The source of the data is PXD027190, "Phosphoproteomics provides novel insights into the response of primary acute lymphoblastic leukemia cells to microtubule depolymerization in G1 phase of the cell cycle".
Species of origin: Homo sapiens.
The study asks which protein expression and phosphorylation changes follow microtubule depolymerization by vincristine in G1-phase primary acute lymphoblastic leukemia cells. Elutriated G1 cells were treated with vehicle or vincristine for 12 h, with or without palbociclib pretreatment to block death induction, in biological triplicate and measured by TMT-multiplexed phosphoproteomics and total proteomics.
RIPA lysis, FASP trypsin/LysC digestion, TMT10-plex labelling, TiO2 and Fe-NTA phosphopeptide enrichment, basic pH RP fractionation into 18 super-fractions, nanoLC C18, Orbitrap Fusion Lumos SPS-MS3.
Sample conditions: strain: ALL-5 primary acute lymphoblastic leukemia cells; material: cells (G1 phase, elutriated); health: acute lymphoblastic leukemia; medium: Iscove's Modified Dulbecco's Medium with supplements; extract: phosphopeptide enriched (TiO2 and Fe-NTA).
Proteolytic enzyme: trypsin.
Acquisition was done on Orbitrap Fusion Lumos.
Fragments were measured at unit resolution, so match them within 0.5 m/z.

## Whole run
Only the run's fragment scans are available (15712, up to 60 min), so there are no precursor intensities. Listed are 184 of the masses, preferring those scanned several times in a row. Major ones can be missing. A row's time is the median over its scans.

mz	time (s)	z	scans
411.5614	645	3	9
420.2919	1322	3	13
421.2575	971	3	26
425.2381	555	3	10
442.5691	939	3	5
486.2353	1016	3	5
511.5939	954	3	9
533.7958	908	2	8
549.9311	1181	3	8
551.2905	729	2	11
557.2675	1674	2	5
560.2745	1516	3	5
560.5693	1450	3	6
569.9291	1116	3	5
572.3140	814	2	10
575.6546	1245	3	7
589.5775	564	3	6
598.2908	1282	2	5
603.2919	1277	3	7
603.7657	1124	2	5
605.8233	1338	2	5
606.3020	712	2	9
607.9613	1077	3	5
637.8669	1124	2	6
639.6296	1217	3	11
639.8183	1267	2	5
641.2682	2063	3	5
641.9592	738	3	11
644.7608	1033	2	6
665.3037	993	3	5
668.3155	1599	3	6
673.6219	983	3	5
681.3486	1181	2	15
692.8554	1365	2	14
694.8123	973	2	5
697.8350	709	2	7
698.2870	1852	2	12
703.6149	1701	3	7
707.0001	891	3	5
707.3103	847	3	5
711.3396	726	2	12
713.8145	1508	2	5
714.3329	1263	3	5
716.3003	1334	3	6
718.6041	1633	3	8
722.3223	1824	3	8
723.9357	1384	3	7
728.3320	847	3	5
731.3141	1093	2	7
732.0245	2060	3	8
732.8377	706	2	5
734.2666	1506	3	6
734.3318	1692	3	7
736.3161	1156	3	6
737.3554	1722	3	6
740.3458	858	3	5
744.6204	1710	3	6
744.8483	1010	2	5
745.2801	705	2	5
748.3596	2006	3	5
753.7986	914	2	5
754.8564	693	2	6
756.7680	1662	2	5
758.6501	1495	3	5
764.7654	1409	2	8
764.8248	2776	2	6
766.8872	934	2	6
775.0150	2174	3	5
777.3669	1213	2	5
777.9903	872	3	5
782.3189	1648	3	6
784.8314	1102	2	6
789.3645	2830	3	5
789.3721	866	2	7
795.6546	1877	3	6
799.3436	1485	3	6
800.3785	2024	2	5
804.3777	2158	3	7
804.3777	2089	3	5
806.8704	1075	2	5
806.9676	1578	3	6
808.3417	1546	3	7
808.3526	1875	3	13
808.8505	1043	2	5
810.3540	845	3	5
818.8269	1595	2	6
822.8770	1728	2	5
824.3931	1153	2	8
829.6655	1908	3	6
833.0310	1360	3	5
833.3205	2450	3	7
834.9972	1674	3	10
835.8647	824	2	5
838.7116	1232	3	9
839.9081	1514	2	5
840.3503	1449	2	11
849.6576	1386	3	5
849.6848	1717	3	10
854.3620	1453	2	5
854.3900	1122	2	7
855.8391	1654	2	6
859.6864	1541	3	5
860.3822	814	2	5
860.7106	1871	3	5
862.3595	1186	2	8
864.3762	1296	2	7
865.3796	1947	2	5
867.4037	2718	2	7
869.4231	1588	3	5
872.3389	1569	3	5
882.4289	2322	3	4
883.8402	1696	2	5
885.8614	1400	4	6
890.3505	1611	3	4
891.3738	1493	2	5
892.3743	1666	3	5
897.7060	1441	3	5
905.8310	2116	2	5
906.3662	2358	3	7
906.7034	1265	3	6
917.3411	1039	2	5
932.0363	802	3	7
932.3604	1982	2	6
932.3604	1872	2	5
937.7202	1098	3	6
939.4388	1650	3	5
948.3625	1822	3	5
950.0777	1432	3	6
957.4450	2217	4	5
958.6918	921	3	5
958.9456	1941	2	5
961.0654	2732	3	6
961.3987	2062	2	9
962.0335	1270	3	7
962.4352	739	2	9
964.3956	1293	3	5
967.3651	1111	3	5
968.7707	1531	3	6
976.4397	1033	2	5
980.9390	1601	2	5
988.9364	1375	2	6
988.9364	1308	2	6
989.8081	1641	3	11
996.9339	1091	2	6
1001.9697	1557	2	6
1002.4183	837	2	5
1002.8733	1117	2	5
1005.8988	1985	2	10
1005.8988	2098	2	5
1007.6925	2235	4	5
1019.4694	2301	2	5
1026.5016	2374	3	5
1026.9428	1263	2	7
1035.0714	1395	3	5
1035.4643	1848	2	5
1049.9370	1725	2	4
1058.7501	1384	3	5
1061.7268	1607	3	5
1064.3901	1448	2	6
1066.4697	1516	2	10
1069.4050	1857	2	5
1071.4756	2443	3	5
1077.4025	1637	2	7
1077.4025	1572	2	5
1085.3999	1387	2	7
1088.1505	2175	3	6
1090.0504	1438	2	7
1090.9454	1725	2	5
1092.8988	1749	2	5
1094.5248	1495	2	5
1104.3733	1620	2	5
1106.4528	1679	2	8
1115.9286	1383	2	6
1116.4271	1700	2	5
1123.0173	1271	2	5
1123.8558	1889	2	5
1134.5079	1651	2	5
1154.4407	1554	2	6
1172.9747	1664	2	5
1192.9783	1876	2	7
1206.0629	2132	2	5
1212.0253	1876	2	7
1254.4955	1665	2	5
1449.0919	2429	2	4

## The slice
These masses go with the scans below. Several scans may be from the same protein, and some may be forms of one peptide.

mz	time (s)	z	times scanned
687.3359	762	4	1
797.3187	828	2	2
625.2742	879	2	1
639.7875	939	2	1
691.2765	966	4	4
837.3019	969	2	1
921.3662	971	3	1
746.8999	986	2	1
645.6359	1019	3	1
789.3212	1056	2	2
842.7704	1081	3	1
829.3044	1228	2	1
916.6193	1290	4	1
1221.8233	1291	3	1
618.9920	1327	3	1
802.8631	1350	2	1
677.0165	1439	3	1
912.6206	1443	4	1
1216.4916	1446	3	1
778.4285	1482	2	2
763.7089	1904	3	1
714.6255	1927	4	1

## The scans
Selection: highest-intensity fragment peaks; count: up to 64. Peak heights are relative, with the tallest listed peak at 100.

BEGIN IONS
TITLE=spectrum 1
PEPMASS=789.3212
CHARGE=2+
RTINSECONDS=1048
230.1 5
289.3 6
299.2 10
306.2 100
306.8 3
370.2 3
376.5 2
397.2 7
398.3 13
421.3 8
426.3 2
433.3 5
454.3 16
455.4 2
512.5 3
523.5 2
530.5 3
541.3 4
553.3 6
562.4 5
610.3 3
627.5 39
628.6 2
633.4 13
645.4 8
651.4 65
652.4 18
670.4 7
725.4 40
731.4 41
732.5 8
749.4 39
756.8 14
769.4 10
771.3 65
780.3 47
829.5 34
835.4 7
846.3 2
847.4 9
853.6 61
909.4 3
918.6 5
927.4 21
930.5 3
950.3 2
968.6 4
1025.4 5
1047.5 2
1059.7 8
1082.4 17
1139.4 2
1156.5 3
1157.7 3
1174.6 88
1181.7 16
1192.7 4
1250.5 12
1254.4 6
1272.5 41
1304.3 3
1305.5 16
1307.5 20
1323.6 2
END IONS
Rank 1: (tmt)-S(ph)VGGDSDTEDMR
Probability: 99%
From: Protein TASOR (TASOR, Q9UK61)
Ion assignments: 289.3 = y2-NH3, 306.2 = y2, 397.2 = b1, 398.3 = b2-H3PO4, 421.3 = y3, 512.5 = b4-H3PO4, 553.3 = b3, 610.3 = b4, 627.5 = b5-H3PO4, 628.6 = b5-H3PO4 isotope, 633.4 = y5-H2O, 651.4 = y5, 652.4 = y5 isotope, 725.4 = b5, 749.4 = y6-NH3, 780.3 = p-H2O++, 829.5 = b7-H3PO4, 835.4 = y7-H2O, 853.6 = y7, 909.4 = b7-H2O, 927.4 = b7, 930.5 = b8-H3PO4, 968.6 = y8, 1025.4 = y9, 1082.4 = y10, 1174.6 = b10-H3PO4, 1181.7 = y11, 1272.5 = b10, 1305.5 = b11-H3PO4

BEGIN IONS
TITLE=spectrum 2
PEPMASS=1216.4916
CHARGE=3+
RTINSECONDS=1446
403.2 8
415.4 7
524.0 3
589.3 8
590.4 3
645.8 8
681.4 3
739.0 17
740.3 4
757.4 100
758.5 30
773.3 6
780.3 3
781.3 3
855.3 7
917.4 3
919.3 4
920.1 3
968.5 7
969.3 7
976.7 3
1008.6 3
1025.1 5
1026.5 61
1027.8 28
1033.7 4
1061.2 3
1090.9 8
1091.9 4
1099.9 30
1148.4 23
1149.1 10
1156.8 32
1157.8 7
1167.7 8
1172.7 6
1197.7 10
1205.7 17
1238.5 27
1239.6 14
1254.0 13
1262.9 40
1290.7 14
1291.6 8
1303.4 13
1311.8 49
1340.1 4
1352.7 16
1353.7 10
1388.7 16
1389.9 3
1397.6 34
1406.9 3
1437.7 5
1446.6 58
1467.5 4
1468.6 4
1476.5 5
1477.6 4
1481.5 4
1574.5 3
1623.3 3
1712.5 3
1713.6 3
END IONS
Rank 1: (tmt)-GQPGPNHEEDADS(ph)YENMDNPDGPDPAWGGGGR
Probability: 95%
From: B-lymphocyte antigen CD19 (CD19, P15391)
Ion assignments: 403.2 = y5, 415.4 = b2, 524.0 = b8++, 589.3 = y6, 590.4 = y6 isotope, 645.8 = b10++, 681.4 = b11++, 739.0 = b12++, 740.3 = y8-NH3, 757.4 = y8, 758.5 = y8 isotope, 773.3 = b13-H3PO4++, 780.3 = b6, 917.4 = b7, 968.5 = b15++, 976.7 = b16-H3PO4++, 1008.6 = y11-H2O, 1026.5 = y11, 1090.9 = b17++, 1099.9 = b18-H3PO4++, 1148.4 = b18++, 1156.8 = b19-H3PO4++, 1205.7 = b19++, 1238.5 = y13, 1239.6 = y13 isotope, 1254.0 = b20++, 1262.9 = b21-H3PO4++, 1290.7 = b10, 1291.6 = b10 isotope, 1311.8 = b21++, 1352.7 = y14, 1353.7 = y14 isotope, 1388.7 = b23++, 1467.5 = y15, 1468.6 = y15 isotope, 1481.5 = b26-H3PO4++, 1574.5 = b27-H3PO4++, 1623.3 = b27++

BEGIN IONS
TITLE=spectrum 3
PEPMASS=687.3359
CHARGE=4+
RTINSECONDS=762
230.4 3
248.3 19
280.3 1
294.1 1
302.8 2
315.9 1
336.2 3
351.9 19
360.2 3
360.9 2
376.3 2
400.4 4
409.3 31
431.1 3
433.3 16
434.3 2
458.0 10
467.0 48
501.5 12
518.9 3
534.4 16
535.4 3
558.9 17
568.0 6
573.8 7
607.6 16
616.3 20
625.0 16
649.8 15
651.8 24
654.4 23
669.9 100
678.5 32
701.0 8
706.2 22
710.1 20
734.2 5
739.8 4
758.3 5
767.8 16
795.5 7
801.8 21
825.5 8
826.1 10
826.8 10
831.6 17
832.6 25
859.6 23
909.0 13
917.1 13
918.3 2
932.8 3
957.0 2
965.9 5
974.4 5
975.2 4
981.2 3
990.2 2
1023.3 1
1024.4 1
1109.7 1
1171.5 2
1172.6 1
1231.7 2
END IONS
Rank 1: (tmt)-GY(ph)TSWAIGLSVADLAES(ph)IM(ox)K(tmt)
Probability: 65%
Other possibilities: (tmt)-GYTS(ph)WAIGLSVADLAES(ph)IM(ox)K(tmt) 15%; other 20%
From: L-lactate dehydrogenase A chain (LDHA, P00338), if the peptide is right
Ion assignments (top candidate): 376.3 = y1, 467.0 = y5++, 558.9 = y7++, 616.3 = y8++, 651.8 = y9++, 758.3 = b12++, 801.8 = y12++

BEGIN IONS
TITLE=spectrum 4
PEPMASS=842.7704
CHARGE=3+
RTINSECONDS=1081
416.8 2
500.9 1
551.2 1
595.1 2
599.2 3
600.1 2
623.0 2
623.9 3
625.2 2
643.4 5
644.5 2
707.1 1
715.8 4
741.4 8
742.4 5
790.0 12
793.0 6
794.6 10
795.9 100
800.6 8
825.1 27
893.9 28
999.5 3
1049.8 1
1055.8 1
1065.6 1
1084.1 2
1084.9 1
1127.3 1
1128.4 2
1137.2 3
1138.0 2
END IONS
Rank 1: (tmt)-ASSK(tmt)PATSGPSSAVVPNTS(ph)SR
Probability: 60%
Other possibilities: (tmt)-ASSK(tmt)PATSGPSSAVVPNTSS(ph)R 30%; (tmt)-ASSK(tmt)PATSGPSSAVVPNT(ph)SSR 10%
From: Inositol hexakisphosphate and diphosphoinositol-pentakisphosphate kinase 2 (PPIP5K2, O43314)
Ion assignments (top candidate): 643.4 = y6-H3PO4, 644.5 = y6-H3PO4 isotope, 715.8 = b11++, 741.4 = y6, 794.6 = b13++, 893.9 = b15++, 999.5 = y10-H3PO4

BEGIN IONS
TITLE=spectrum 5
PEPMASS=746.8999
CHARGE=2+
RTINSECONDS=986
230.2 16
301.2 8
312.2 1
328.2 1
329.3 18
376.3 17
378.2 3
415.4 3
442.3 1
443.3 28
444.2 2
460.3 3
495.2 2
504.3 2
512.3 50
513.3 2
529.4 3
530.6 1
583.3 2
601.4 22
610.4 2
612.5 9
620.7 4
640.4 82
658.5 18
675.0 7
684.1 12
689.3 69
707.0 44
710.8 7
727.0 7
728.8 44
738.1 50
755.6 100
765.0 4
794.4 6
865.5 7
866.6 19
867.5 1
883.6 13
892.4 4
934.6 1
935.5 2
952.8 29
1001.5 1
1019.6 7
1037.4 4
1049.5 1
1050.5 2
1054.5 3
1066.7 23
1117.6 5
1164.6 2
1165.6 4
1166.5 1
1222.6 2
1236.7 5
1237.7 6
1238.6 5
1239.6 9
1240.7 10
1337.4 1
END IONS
Rank 1: (tmt)-VNS(ph)QPGPQK(tmt)
Probability: 99%
From: Ubiquitin-associated and SH3 domain-containing protein B (UBASH3B, Q8TF42)
Ion assignments: 301.2 = a1, 329.3 = b1, 376.3 = y1, 378.2 = y5++, 415.4 = a2, 443.3 = b2, 444.2 = b2 isotope, 504.3 = y2, 512.3 = b3-H3PO4, 513.3 = b3-H3PO4 isotope, 601.4 = y3, 610.4 = b3, 640.4 = b4-H3PO4, 658.5 = y4, 738.1 = p-H2O++, 755.6 = y5, 794.4 = b6-H3PO4, 865.5 = y6-H2O, 866.6 = y6-NH3, 867.5 = y6-NH3 isotope, 883.6 = y6, 892.4 = b6, 1019.6 = b8-H3PO4, 1066.7 = y8-H3PO4, 1117.6 = b8, 1164.6 = y8

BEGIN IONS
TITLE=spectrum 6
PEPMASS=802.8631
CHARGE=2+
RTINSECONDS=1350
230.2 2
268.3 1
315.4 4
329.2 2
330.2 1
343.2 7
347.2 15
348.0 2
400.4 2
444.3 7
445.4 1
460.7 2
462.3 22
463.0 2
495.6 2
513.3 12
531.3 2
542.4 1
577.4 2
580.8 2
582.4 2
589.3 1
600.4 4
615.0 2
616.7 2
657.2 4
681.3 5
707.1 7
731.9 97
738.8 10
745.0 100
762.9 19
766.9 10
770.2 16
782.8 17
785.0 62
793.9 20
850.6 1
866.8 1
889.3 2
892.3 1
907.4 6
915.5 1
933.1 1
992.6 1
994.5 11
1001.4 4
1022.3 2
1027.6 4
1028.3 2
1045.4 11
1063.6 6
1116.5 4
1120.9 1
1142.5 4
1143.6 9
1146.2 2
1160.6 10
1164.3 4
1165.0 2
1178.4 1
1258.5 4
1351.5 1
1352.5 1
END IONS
Rank 1: (tmt)-LTS(ph)SGC(cam)IDDATR
Probability: 60%
Other possibilities: (tmt)-LTSS(ph)GC(cam)IDDATR 35%
From: Inositol hexakisphosphate and diphosphoinositol-pentakisphosphate kinase 2 (PPIP5K2, O43314)
Ion assignments (top candidate): 315.4 = a1, 329.2 = y3-H2O, 343.2 = b1, 347.2 = y3, 444.3 = b2, 445.4 = b2 isotope, 462.3 = y4, 513.3 = b3-H3PO4, 600.4 = b4-H3PO4, 681.3 = b4-NH3, 793.9 = p-H2O++, 907.4 = y8, 994.5 = y9, 1045.4 = b8-H3PO4, 1063.6 = y10-H3PO4, 1143.6 = b8, 1160.6 = b9-H3PO4, 1258.5 = b9

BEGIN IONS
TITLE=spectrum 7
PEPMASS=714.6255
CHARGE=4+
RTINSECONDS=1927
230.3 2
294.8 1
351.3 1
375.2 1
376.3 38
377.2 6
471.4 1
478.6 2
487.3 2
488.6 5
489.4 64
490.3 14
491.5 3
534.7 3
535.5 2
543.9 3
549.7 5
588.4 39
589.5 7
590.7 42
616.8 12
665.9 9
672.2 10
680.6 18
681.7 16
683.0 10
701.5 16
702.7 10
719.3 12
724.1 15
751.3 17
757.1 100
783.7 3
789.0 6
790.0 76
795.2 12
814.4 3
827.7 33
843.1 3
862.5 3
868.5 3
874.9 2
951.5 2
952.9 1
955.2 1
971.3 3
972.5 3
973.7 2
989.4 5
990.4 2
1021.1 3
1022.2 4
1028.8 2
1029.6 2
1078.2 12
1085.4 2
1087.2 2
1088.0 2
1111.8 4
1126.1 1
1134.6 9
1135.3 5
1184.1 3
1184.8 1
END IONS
Rank 1: (tmt)-TS(ph)SEEEDSRREEPSLLLVLK(tmt)
Probability: 40%
Other possibilities: (tmt)-TSS(ph)EEEDSRREEPSLLLVLK(tmt) 35%; (tmt)-T(ph)SSEEEDSRREEPSLLLVLK(tmt) 20%
From: Inositol hexakisphosphate and diphosphoinositol-pentakisphosphate kinase 2 (PPIP5K2, O43314)
Ion assignments (top candidate): 376.3 = y1, 377.2 = y1 isotope, 487.3 = b3-H3PO4, 489.4 = y2, 490.3 = y2 isotope, 549.7 = b12-H3PO4+++, 588.4 = y3, 589.5 = y3 isotope, 590.7 = y13+++, 616.8 = b9-H3PO4++, 665.9 = b9++ or y15-H2O+++, 672.2 = y15+++, 701.5 = y4, 719.3 = b16+++, 724.1 = b17-H3PO4+++, 757.1 = b17+++ or b18-H3PO4+++, 790.0 = b18+++, 814.4 = y5, 827.7 = b19+++, 843.1 = b5, 989.4 = b7-H3PO4, 990.4 = b7-H3PO4 isotope, 1078.2 = b16++, 1111.8 = y8, 1134.6 = b17++, 1135.3 = b18-H3PO4++, 1184.1 = b18++

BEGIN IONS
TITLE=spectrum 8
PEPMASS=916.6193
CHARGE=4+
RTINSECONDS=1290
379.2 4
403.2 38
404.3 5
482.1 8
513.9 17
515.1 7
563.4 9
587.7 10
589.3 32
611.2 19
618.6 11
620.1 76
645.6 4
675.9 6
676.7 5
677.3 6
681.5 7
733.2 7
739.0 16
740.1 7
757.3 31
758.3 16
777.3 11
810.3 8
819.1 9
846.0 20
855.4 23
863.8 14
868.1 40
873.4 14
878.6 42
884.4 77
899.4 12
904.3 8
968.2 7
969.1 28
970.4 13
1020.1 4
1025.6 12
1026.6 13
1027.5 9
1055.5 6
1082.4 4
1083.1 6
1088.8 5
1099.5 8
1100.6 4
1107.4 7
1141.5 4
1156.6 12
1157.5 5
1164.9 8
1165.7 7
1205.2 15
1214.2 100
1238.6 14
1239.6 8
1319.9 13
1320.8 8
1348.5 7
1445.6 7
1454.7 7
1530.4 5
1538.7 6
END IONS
Relative to scan 2, this peptide measures about 16.00 Da heavier. The peaks in common include that scan's b11++, b12++, y5, y6, y8, y11 and y13. Shifted by that mass, divided by the ion's charge: that scan's b18++ to 1156.6, b21++ to 1319.9.
Rank 1: (tmt)-GQPGPNHEEDADS(ph)YENM(ox)DNPDGPDPAWGGGGR
Probability: 55%
Other possibilities: (tmt)-GQPGPNHEEDADSY(ph)ENM(ox)DNPDGPDPAWGGGGR 35%
From: B-lymphocyte antigen CD19 (CD19, P15391)
Ion assignments (top candidate): 379.2 = y8++, 403.2 = y5, 404.3 = y5 isotope, 513.9 = y11++, 589.3 = y6, 620.1 = y13++, 681.5 = b11++, 739.0 = b12++, 757.3 = y8, 758.3 = y8 isotope, 899.4 = b7-H2O, 904.3 = b14++, 1025.6 = b16++, 1026.6 = y11, 1027.5 = y11 isotope, 1107.4 = b18-H3PO4++, 1141.5 = y12, 1156.6 = b18++, 1238.6 = y13, 1239.6 = y13 isotope, 1319.9 = b21++, 1348.5 = b22++

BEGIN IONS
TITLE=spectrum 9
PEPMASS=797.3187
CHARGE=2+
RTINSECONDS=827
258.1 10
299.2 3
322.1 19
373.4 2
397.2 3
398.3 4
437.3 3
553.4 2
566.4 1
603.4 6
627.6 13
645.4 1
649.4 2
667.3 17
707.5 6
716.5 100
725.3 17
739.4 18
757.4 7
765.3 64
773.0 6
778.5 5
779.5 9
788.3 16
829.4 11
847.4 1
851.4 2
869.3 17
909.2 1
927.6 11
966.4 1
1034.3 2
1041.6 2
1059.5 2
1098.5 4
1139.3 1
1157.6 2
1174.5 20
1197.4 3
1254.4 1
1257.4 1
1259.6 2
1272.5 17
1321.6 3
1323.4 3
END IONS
Compared with scan 1, the neutral mass is about 16.00 Da heavier. Shared peaks include scan 1's b1, b5 and b10. Shifted by that mass: scan 1's y2 to 322.1, y3 to 437.3, y5 to 667.3, y7 to 869.3, y10 to 1098.5.
Rank 1: (tmt)-S(ph)VGGDSDTEDM(ox)R
Probability: 99%
From: Protein TASOR (TASOR, Q9UK61)
Ion assignments: 322.1 = y2, 397.2 = b1, 398.3 = b2-H3PO4, 437.3 = y3, 667.3 = y5, 707.5 = b5-H2O, 725.3 = b5, 765.3 = y6-NH3, 788.3 = p-H2O++, 829.4 = b7-H3PO4, 869.3 = y7, 966.4 = y8-H2O, 1059.5 = b9-H3PO4, 1098.5 = y10, 1174.5 = b10-H3PO4, 1197.4 = y11, 1272.5 = b10, 1321.6 = b11-H3PO4

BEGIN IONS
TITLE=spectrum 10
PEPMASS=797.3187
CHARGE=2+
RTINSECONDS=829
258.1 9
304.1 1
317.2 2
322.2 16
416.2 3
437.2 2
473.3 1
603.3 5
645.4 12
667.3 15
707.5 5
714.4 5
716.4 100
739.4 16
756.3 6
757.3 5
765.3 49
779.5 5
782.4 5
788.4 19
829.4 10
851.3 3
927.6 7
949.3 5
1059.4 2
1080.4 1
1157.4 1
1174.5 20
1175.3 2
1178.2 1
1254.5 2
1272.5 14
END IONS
Same precursor as scan 9 and at about the same time. A modification may sit on another residue here, which would move the fragments between the two sites. Recurring here: scan 9's b10, y2, y3 and y5.
Rank 1: (tmt)-SVGGDS(ph)DTEDM(ox)R
Probability: 99%
From: Protein TASOR (TASOR, Q9UK61)
Ion assignments: 304.1 = y2-H2O, 317.2 = b1, 322.2 = y2, 416.2 = b2, 437.2 = y3, 473.3 = b3, 645.4 = b5, 667.3 = y5, 714.4 = b6-H3PO4, 765.3 = y6-NH3, 782.4 = y6, 788.4 = p-H2O++, 829.4 = b7-H3PO4, 851.3 = y7-H3PO4, 927.6 = b7, 949.3 = y7, 1059.4 = b9-H3PO4, 1080.4 = y10-H3PO4, 1157.4 = b9, 1174.5 = b10-H3PO4, 1175.3 = b10-H3PO4 isotope, 1254.5 = b10-H2O, 1272.5 = b10

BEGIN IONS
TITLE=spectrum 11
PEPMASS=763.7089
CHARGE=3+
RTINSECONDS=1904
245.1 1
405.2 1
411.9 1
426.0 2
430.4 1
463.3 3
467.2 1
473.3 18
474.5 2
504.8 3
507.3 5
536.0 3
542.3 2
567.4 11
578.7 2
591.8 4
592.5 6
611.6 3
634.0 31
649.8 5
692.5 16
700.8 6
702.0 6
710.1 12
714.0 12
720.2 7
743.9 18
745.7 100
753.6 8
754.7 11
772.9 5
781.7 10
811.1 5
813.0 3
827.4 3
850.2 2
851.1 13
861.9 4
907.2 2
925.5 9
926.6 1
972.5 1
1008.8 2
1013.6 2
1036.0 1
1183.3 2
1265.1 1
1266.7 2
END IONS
Rank 1: (tmt)-SLHPWYGIT(ph)PTSS(ph)PK(tmt)
Probability: 85%
Other possibilities: (tmt)-SLHPWYGIT(ph)PTS(ph)SPK(tmt) 10%
From: MICAL-like protein 1 (MICALL1, Q8N3F8)
Ion assignments (top candidate): 463.3 = y6++, 473.3 = y2, 474.5 = y2 isotope, 504.8 = y7-H3PO4++, 507.3 = b6++, 536.0 = b7++, 542.3 = y3-H3PO4, 567.4 = b3, 592.5 = b8++, 634.0 = b9-H3PO4++, 720.2 = y10++, 772.9 = b11-H2O++, 781.7 = b11++, 813.0 = y12-H3PO4++, 827.4 = y6-H3PO4, 861.9 = y12++, 925.5 = y6, 926.6 = y6 isotope, 1013.6 = b6, 1266.7 = b9-H3PO4

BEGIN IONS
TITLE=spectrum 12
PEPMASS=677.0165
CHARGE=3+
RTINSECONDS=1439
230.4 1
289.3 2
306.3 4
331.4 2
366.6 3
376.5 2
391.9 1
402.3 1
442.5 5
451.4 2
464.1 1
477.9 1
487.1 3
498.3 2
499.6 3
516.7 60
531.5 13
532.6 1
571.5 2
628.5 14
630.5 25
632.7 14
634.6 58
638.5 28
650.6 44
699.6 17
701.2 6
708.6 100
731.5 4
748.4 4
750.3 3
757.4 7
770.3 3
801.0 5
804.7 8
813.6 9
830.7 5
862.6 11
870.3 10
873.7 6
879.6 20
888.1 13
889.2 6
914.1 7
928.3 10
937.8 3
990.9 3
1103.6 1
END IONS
Rank 1: (tmt)-TAEISSTALRSS(ph)PIMR
Probability: 95%
From: Inositol hexakisphosphate and diphosphoinositol-pentakisphosphate kinase 2 (PPIP5K2, O43314)
Ion assignments: 306.3 = y2, 498.3 = y4-H2O, 531.5 = b3, 532.6 = b3 isotope, 630.5 = b10++, 701.2 = y13-H3PO4++, 708.6 = b12-H3PO4++, 731.5 = b5, 748.4 = b12-H2O++, 770.3 = y6, 801.0 = y15-H3PO4++, 813.6 = b14-H3PO4++, 862.6 = b14++, 928.3 = b15++, 1103.6 = b9

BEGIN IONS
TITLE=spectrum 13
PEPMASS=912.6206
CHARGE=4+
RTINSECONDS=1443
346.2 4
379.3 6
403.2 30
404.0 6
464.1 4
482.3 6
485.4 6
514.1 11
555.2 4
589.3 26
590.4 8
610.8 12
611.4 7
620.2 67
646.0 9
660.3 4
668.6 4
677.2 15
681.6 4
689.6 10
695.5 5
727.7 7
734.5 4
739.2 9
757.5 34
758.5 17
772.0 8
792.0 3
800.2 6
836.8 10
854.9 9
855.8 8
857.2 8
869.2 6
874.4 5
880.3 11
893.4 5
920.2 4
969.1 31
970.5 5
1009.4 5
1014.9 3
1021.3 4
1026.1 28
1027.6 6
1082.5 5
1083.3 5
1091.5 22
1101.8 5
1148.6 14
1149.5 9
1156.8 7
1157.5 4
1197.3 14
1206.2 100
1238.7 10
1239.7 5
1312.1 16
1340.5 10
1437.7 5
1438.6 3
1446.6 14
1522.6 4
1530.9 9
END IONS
The same neutral mass as scan 2, in a different charge state and at about the same time. Shared peaks include scan 2's b10++, b18++, y5, y6, y8 and y13.
Rank 1: (tmt)-GQPGPNHEEDADS(ph)YENMDNPDGPDPAWGGGGR
Probability: 85%
Other possibilities: (tmt)-GQPGPNHEEDADSY(ph)ENMDNPDGPDPAWGGGGR 15%
From: B-lymphocyte antigen CD19 (CD19, P15391)
Ion assignments (top candidate): 346.2 = y4, 379.3 = y8++, 403.2 = y5, 404.0 = y5 isotope, 485.4 = y10++, 514.1 = y11++, 589.3 = y6, 590.4 = y6 isotope, 620.2 = y13++, 646.0 = b10++, 660.3 = y7, 677.2 = y14++, 734.5 = y15++, 739.2 = b12++ or y8-H2O, 757.5 = y8, 758.5 = y8 isotope, 854.9 = b14-H3PO4++, 1009.4 = y11-NH3, 1148.6 = b18++, 1156.8 = b19-H3PO4++, 1157.5 = b9-H2O, 1238.7 = y13, 1239.7 = y13 isotope, 1340.5 = b22++

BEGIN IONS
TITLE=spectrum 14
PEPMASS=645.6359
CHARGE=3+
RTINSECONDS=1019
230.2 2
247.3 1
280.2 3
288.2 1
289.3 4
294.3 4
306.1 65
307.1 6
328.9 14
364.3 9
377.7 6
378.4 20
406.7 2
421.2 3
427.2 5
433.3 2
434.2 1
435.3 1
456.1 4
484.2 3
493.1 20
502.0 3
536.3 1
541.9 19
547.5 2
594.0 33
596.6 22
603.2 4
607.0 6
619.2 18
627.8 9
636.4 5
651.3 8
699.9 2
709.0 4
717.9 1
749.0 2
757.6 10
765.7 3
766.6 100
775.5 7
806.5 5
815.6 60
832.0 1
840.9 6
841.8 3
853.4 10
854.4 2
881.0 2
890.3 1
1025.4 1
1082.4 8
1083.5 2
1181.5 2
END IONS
Compared with scan 1, the neutral mass is about 357.26 Da heavier. Recurring here: scan 1's y2, y3, y5, y7, y9, y10 and y11.
Rank 1: (tmt)-K(tmt)S(ph)VGGDSDTEDMR
Probability: 99%
From: Protein TASOR (TASOR, Q9UK61)
Ion assignments: 294.3 = b1++, 306.1 = y2, 328.9 = b2-H3PO4++, 377.7 = b2++, 378.4 = b3-H3PO4++, 421.2 = y3, 484.2 = b5++, 493.1 = b6-H3PO4++, 541.9 = y10++ or b6++, 594.0 = b8-H3PO4++, 651.3 = y5, 709.0 = b10-H3PO4++, 749.0 = b10-H2O++, 766.6 = b11-H3PO4++, 806.5 = b11-H2O++, 815.6 = b11++, 853.4 = y7, 854.4 = y7 isotope, 881.0 = b12++, 1025.4 = y9, 1082.4 = y10, 1083.5 = y10 isotope, 1181.5 = y11

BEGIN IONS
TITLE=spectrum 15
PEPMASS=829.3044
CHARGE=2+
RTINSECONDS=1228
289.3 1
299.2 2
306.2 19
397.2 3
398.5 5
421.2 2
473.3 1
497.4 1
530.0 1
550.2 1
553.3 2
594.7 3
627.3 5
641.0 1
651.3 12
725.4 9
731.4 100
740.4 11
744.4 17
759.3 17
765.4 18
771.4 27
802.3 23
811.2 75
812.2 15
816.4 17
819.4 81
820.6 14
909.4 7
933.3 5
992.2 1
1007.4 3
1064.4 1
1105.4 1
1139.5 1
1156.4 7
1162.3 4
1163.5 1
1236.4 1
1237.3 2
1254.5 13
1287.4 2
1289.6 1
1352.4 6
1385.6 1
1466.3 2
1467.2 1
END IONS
Compared with scan 1, this peptide measures about 79.97 Da heavier. Shared peaks include scan 1's b1, b3, b5, y2, y3 and y5. Shifted by that mass: scan 1's b10 to 1352.4, y7 to 933.3, y10 to 1162.3.
Rank 1: (tmt)-S(ph)VGGDS(ph)DTEDMR
Probability: 98%
From: Protein TASOR (TASOR, Q9UK61)
Ion assignments: 306.2 = y2, 397.2 = b1, 398.5 = b2-H3PO4, 421.2 = y3, 553.3 = b3, 627.3 = b5-H3PO4, 651.3 = y5, 725.4 = b5, 909.4 = b7-H3PO4, 933.3 = y7, 1064.4 = y10-H3PO4, 1139.5 = b9-H3PO4, 1162.3 = y10, 1163.5 = y11-H3PO4, 1254.5 = b10-H3PO4, 1352.4 = b10, 1385.6 = b11-H3PO4

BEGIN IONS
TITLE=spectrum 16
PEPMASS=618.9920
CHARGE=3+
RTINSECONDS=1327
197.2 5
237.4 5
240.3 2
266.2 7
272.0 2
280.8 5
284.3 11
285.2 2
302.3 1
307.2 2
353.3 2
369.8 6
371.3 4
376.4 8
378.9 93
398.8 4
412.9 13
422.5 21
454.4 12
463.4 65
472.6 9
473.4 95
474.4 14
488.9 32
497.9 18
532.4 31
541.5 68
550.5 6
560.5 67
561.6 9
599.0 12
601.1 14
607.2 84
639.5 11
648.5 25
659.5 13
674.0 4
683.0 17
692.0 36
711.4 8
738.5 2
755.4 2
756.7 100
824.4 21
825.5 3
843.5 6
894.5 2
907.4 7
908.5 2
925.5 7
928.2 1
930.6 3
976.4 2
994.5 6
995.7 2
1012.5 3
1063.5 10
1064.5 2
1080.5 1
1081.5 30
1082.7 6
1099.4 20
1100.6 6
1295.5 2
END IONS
Rank 1: (tmt)-S(ph)GEQITSSPVSPK(tmt)
Probability: 99%
From: Inositol hexakisphosphate and diphosphoinositol-pentakisphosphate kinase 2 (PPIP5K2, O43314)
Ion assignments: 237.4 = y2++, 280.8 = y3++, 307.2 = b4-H3PO4++, 376.4 = y1, 378.9 = y5++, 412.9 = b5++, 422.5 = y6++, 454.4 = b6-H2O++ or b2, 463.4 = b6++, 473.4 = y2, 474.4 = y2 isotope, 497.9 = b7-H2O++, 541.5 = b8-H2O++, 560.5 = y3, 561.6 = y3 isotope, 599.0 = b9++, 639.5 = b10-H2O++, 648.5 = b10++, 659.5 = y4, 683.0 = b11-H2O++, 692.0 = b11++, 711.4 = b4, 756.7 = y5, 824.4 = b5, 843.5 = y6, 907.4 = b6-H2O, 908.5 = b6-H2O isotope, 925.5 = b6, 930.6 = y7, 994.5 = b7-H2O, 995.7 = b7-H2O isotope, 1012.5 = b7, 1081.5 = b8-H2O, 1082.7 = b8-H2O isotope, 1099.4 = b8, 1100.6 = b8 isotope

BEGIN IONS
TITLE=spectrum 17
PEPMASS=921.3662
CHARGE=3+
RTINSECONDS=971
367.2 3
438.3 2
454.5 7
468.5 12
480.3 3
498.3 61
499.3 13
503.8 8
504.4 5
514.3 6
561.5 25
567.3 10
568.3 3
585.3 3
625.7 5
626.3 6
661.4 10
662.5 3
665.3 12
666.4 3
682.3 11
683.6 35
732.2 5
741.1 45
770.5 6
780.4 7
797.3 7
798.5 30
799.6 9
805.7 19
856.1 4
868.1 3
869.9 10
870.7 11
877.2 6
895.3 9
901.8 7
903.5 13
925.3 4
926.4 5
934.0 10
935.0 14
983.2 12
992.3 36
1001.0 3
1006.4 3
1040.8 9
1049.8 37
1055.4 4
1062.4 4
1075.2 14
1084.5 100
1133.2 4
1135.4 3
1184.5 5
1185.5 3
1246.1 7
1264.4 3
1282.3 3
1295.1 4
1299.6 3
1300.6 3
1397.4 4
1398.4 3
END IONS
Rank 1: (tmt)-HFFHHADEDDEEEDDS(ph)PPER
Probability: 99%
From: Inositol hexakisphosphate and diphosphoinositol-pentakisphosphate kinase 2 (PPIP5K2, O43314)
Ion assignments: 367.2 = b1, 468.5 = b5++, 480.3 = y4-H2O, 498.3 = y4, 499.3 = y4 isotope, 514.3 = b2, 561.5 = b7++, 567.3 = y5-H3PO4, 568.3 = y5-H3PO4 isotope, 661.4 = b3, 662.5 = b3 isotope, 665.3 = y5, 666.4 = y5 isotope, 682.3 = y6-H3PO4, 683.6 = b9++, 741.1 = b10++, 770.5 = a4, 798.5 = b4, 799.6 = b4 isotope, 805.7 = b11++, 869.9 = b12++ or y14-H2O++, 895.3 = y7, 926.4 = y8-H3PO4, 934.0 = y16-H3PO4++, 983.2 = y16++ or b14-H2O++, 992.3 = b14++, 1006.4 = y8-H2O, 1049.8 = b15++, 1055.4 = y9-H3PO4, 1135.4 = y9-H2O, 1184.5 = y10-H3PO4, 1185.5 = y10-H3PO4 isotope, 1299.6 = y11-H3PO4, 1300.6 = y11-H3PO4 isotope

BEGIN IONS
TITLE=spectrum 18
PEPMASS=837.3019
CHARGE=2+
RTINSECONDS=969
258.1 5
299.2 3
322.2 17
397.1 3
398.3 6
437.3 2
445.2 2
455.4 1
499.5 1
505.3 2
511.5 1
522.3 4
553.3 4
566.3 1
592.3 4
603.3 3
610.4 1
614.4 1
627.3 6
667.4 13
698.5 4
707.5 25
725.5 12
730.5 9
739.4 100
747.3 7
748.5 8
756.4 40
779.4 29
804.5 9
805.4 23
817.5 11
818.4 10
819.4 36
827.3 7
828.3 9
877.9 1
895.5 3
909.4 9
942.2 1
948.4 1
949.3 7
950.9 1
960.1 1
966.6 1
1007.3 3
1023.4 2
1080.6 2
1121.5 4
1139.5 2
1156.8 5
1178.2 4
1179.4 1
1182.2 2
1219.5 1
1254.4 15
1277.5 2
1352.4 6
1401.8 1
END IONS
Against scan 9, the neutral mass is about 79.97 Da heavier. Recurring here: that scan's b1, b5, y2, y3 and y5. Moved by the same mass: that scan's b10 to 1352.4, y7 to 949.3, y10 to 1178.2.
Rank 1: (tmt)-S(ph)VGGDS(ph)DTEDM(ox)R
Probability: 98%
From: Protein TASOR (TASOR, Q9UK61)
Ion assignments: 322.2 = y2, 397.1 = b1, 398.3 = b2-H3PO4, 437.3 = y3, 455.4 = b3-H3PO4, 553.3 = b3, 566.3 = y4, 592.3 = b4-H2O, 627.3 = b5-H3PO4, 667.4 = y5, 707.5 = b5-H2O, 725.5 = b5, 828.3 = p-H2O++, 909.4 = b7-H3PO4, 949.3 = y7, 966.6 = y8-H3PO4, 1007.3 = b7, 1023.4 = y9-H3PO4, 1080.6 = y10-H3PO4, 1121.5 = y9, 1139.5 = b9-H3PO4, 1178.2 = y10, 1254.4 = b10-H3PO4, 1352.4 = b10

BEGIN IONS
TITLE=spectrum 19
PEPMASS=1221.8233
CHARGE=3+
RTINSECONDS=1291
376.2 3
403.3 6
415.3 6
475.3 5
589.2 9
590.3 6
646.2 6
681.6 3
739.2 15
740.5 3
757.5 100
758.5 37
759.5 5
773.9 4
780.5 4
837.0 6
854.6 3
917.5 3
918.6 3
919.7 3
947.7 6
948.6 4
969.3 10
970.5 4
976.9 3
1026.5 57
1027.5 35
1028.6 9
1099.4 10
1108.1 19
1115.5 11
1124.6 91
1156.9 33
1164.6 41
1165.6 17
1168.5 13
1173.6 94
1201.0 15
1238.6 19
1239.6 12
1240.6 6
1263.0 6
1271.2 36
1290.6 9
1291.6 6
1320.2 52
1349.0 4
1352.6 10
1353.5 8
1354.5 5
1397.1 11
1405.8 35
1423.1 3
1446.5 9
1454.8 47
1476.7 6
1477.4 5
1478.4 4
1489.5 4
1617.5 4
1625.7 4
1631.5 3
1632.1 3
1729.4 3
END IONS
Compared with scan 13, this peptide measures about 15.99 Da heavier. Shared peaks include scan 13's y5, y6, y8 and y13. Moved by the same mass, divided by the ion's charge: that scan's b18++ to 1156.9.
Rank 1: (tmt)-GQPGPNHEEDADS(ph)YENM(ox)DNPDGPDPAWGGGGR
Probability: 95%
Other possibilities: (tmt)-GQPGPNHEEDADSY(ph)ENM(ox)DNPDGPDPAWGGGGR 5%
From: B-lymphocyte antigen CD19 (CD19, P15391)
Ion assignments (top candidate): 403.3 = y5, 415.3 = b2, 589.2 = y6, 739.2 = b12++ or y8-H2O, 757.5 = y8, 758.5 = y8 isotope, 780.5 = b6, 917.5 = b7, 969.3 = y10, 970.5 = y10 isotope, 1026.5 = y11, 1027.5 = y11 isotope, 1099.4 = b17++, 1156.9 = b18++, 1164.6 = b19-H3PO4++, 1238.6 = y13, 1239.6 = y13 isotope, 1290.6 = b10, 1291.6 = b10 isotope, 1352.6 = y14, 1353.5 = y14 isotope, 1476.7 = b12

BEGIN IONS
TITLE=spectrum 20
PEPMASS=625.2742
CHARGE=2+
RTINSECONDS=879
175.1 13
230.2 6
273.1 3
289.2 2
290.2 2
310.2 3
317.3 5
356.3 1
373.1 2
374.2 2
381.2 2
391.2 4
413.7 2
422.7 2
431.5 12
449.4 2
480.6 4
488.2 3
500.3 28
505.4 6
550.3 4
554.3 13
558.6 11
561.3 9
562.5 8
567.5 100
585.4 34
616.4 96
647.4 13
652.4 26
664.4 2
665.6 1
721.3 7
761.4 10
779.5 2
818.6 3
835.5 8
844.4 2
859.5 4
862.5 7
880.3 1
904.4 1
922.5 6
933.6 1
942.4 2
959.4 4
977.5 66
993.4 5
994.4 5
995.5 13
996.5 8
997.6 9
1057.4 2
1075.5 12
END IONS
Rank 1: (tmt)-SNS(ph)FNTDR
Probability: 98%
From: Protein TASOR (TASOR, Q9UK61)
Ion assignments: 175.1 = y1, 273.1 = y2-NH3, 290.2 = y2, 317.3 = b1, 374.2 = y3-NH3, 391.2 = y3, 431.5 = b2, 488.2 = y4-NH3, 500.3 = b3-H3PO4, 505.4 = y4, 616.4 = p-H2O++, 647.4 = b4-H3PO4, 652.4 = y5, 721.3 = y6-H3PO4, 761.4 = b5-H3PO4, 835.5 = y7-H3PO4, 859.5 = b5, 862.5 = b6-H3PO4, 977.5 = b7-H3PO4, 1075.5 = b7

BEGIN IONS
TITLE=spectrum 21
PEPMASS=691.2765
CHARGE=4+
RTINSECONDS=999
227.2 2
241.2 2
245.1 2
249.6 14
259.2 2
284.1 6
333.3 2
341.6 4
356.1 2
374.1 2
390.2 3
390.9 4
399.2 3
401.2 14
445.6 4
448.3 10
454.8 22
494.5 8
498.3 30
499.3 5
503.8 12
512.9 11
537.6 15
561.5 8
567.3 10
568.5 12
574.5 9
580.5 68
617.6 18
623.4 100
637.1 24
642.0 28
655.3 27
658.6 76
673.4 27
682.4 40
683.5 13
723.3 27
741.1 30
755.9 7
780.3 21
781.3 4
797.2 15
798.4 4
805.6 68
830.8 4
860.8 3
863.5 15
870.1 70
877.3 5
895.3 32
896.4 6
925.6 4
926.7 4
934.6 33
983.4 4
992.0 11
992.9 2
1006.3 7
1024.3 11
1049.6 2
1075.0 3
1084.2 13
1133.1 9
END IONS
The same neutral mass as scan 17, in a different charge state and at about the same time. Recurring here: that scan's b7++, b10++, b11++, b14++, y4 and y7.
Rank 1: (tmt)-HFFHHADEDDEEEDDS(ph)PPER
Probability: 99%
From: Inositol hexakisphosphate and diphosphoinositol-pentakisphosphate kinase 2 (PPIP5K2, O43314)
Ion assignments: 249.6 = y4++, 284.1 = y5-H3PO4++, 341.6 = y6-H3PO4++, 399.2 = y7-H3PO4++, 401.2 = y3, 448.3 = y7++, 494.5 = b10+++, 498.3 = y4, 499.3 = y4 isotope, 503.8 = b6++, 512.9 = y8++, 537.6 = b11+++, 561.5 = b7++, 567.3 = y5-H3PO4, 580.5 = b12+++, 623.4 = b13+++, 642.0 = y10++, 682.4 = y6-H3PO4, 741.1 = b10++, 780.3 = y6, 781.3 = y6 isotope, 797.2 = y7-H3PO4, 805.6 = b11++, 830.8 = b19-H3PO4+++, 863.5 = b19+++, 870.1 = b12++, 877.3 = y7-H2O, 895.3 = y7, 896.4 = y7 isotope, 925.6 = b13-H2O++, 934.6 = b13++, 992.0 = b14++, 1024.3 = y8, 1084.2 = b16-H3PO4++, 1133.1 = b16++

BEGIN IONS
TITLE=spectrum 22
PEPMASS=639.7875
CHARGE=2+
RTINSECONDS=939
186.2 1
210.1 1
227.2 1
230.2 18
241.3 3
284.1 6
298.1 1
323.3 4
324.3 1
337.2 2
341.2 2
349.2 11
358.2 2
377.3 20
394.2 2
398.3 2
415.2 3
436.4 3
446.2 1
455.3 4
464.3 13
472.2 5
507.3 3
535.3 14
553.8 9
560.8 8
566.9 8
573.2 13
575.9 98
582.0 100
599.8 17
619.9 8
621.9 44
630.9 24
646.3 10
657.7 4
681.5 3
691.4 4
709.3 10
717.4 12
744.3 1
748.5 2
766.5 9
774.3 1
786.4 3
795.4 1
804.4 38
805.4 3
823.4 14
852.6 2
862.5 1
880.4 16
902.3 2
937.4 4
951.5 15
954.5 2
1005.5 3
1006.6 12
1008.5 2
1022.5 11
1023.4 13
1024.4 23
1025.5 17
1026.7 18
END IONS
Rank 1: (tmt)-FSASSGGGGS(ph)R
Probability: 99%
From: Eukaryotic translation initiation factor 4 gamma 2 (EIF4G2, P78344)
Ion assignments: 349.2 = a1, 358.2 = y4-H3PO4, 377.3 = b1, 415.2 = y5-H3PO4, 436.4 = a2, 446.2 = b2-H2O, 464.3 = b2, 472.2 = y6-H3PO4, 507.3 = a3, 535.3 = b3, 630.9 = p-H2O++, 646.3 = y8-H3PO4, 691.4 = b5-H2O, 709.3 = b5, 717.4 = y9-H3PO4, 748.5 = b6-H2O, 766.5 = b6, 804.4 = y10-H3PO4, 823.4 = b7, 880.4 = b8, 937.4 = b9, 1006.6 = b10-H3PO4

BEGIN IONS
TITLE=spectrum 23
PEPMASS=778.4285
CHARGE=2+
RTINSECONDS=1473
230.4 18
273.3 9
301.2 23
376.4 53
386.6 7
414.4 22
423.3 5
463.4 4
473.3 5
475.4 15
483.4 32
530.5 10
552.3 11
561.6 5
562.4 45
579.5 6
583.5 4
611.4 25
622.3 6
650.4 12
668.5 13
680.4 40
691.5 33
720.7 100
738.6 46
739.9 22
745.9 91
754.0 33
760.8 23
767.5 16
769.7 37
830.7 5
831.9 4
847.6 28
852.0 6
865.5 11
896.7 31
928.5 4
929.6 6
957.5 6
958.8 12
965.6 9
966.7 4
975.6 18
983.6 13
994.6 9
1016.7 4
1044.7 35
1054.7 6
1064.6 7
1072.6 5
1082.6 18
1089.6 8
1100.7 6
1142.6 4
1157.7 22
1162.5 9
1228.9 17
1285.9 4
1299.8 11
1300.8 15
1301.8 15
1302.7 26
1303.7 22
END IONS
Rank 1: (tmt)-ALS(ph)QGVESVK(tmt)
Probability: 99%
From: Mitochondrial import inner membrane translocase subunit TIM44 (TIMM44, O43615)
Ion assignments: 273.3 = a1, 301.2 = b1, 376.4 = y1, 414.4 = b2, 475.4 = y2, 483.4 = b3-H3PO4, 562.4 = y3, 579.5 = y9-H3PO4++, 611.4 = b4-H3PO4, 668.5 = b5-H3PO4, 691.5 = y4, 767.5 = b6-H3PO4, 769.7 = p-H2O++, 847.6 = y6, 865.5 = b6, 896.7 = b7-H3PO4, 975.6 = y7, 983.6 = b8-H3PO4, 994.6 = b7, 1044.7 = y8-H3PO4, 1064.6 = b8-NH3, 1082.6 = b9-H3PO4, 1142.6 = y8, 1157.7 = y9-H3PO4

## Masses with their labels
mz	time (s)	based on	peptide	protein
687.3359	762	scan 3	(tmt)-GY(ph)TSWAIGLSVADLAES(ph)IM(ox)K(tmt) (uncertain)	LDHA, if the peptide is right
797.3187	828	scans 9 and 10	(tmt)-S(ph)VGGDSDTEDM(ox)R	TASOR
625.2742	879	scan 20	(tmt)-SNS(ph)FNTDR	TASOR
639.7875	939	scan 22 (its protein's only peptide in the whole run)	(tmt)-FSASSGGGGS(ph)R	EIF4G2 (rests on one peptide)
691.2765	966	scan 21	(tmt)-HFFHHADEDDEEEDDS(ph)PPER	PPIP5K2
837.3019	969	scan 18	(tmt)-S(ph)VGGDS(ph)DTEDM(ox)R	TASOR
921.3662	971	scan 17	(tmt)-HFFHHADEDDEEEDDS(ph)PPER	PPIP5K2
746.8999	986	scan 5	(tmt)-VNS(ph)QPGPQK(tmt)	UBASH3B
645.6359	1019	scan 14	(tmt)-K(tmt)S(ph)VGGDSDTEDMR	TASOR
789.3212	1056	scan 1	(tmt)-S(ph)VGGDSDTEDMR	TASOR
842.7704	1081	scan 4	(tmt)-ASSK(tmt)PATSGPSSAVVPNTS(ph)SR (site uncertain)	PPIP5K2
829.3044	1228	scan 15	(tmt)-S(ph)VGGDS(ph)DTEDMR	TASOR
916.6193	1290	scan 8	(tmt)-GQPGPNHEEDADS(ph)YENM(ox)DNPDGPDPAWGGGGR (site uncertain)	CD19
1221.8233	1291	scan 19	(tmt)-GQPGPNHEEDADS(ph)YENM(ox)DNPDGPDPAWGGGGR (site uncertain)	CD19
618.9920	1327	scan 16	(tmt)-S(ph)GEQITSSPVSPK(tmt)	PPIP5K2
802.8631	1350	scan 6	(tmt)-LTS(ph)SGC(cam)IDDATR (site uncertain)	PPIP5K2
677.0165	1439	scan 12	(tmt)-TAEISSTALRSS(ph)PIMR	PPIP5K2
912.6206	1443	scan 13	(tmt)-GQPGPNHEEDADS(ph)YENMDNPDGPDPAWGGGGR (site uncertain)	CD19
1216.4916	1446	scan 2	(tmt)-GQPGPNHEEDADS(ph)YENMDNPDGPDPAWGGGGR	CD19
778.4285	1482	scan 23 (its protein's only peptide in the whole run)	(tmt)-ALS(ph)QGVESVK(tmt)	TIMM44 (rests on one peptide)
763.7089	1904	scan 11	(tmt)-SLHPWYGIT(ph)PTSS(ph)PK(tmt) (site uncertain)	MICALL1
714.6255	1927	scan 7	(tmt)-TS(ph)SEEEDSRREEPSLLLVLK(tmt) (site uncertain)	PPIP5K2

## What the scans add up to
- Scans 1, 9, 10, 14, 15, 18 and 20: 3 peptides of Protein TASOR (TASOR, Q9UK61). These scans cover residues 342-349 and 693-705 of its 1670 residues.
- Scans 4, 6, 7, 12, 16, 17 and 21: 6 peptides of Inositol hexakisphosphate and diphosphoinositol-pentakisphosphate kinase 2 (PPIP5K2, O43314). These scans cover residues 23-42, 491-510, 1006-1018, 1089-1100, 1161-1176 and 1202-1222 of its 1243 residues.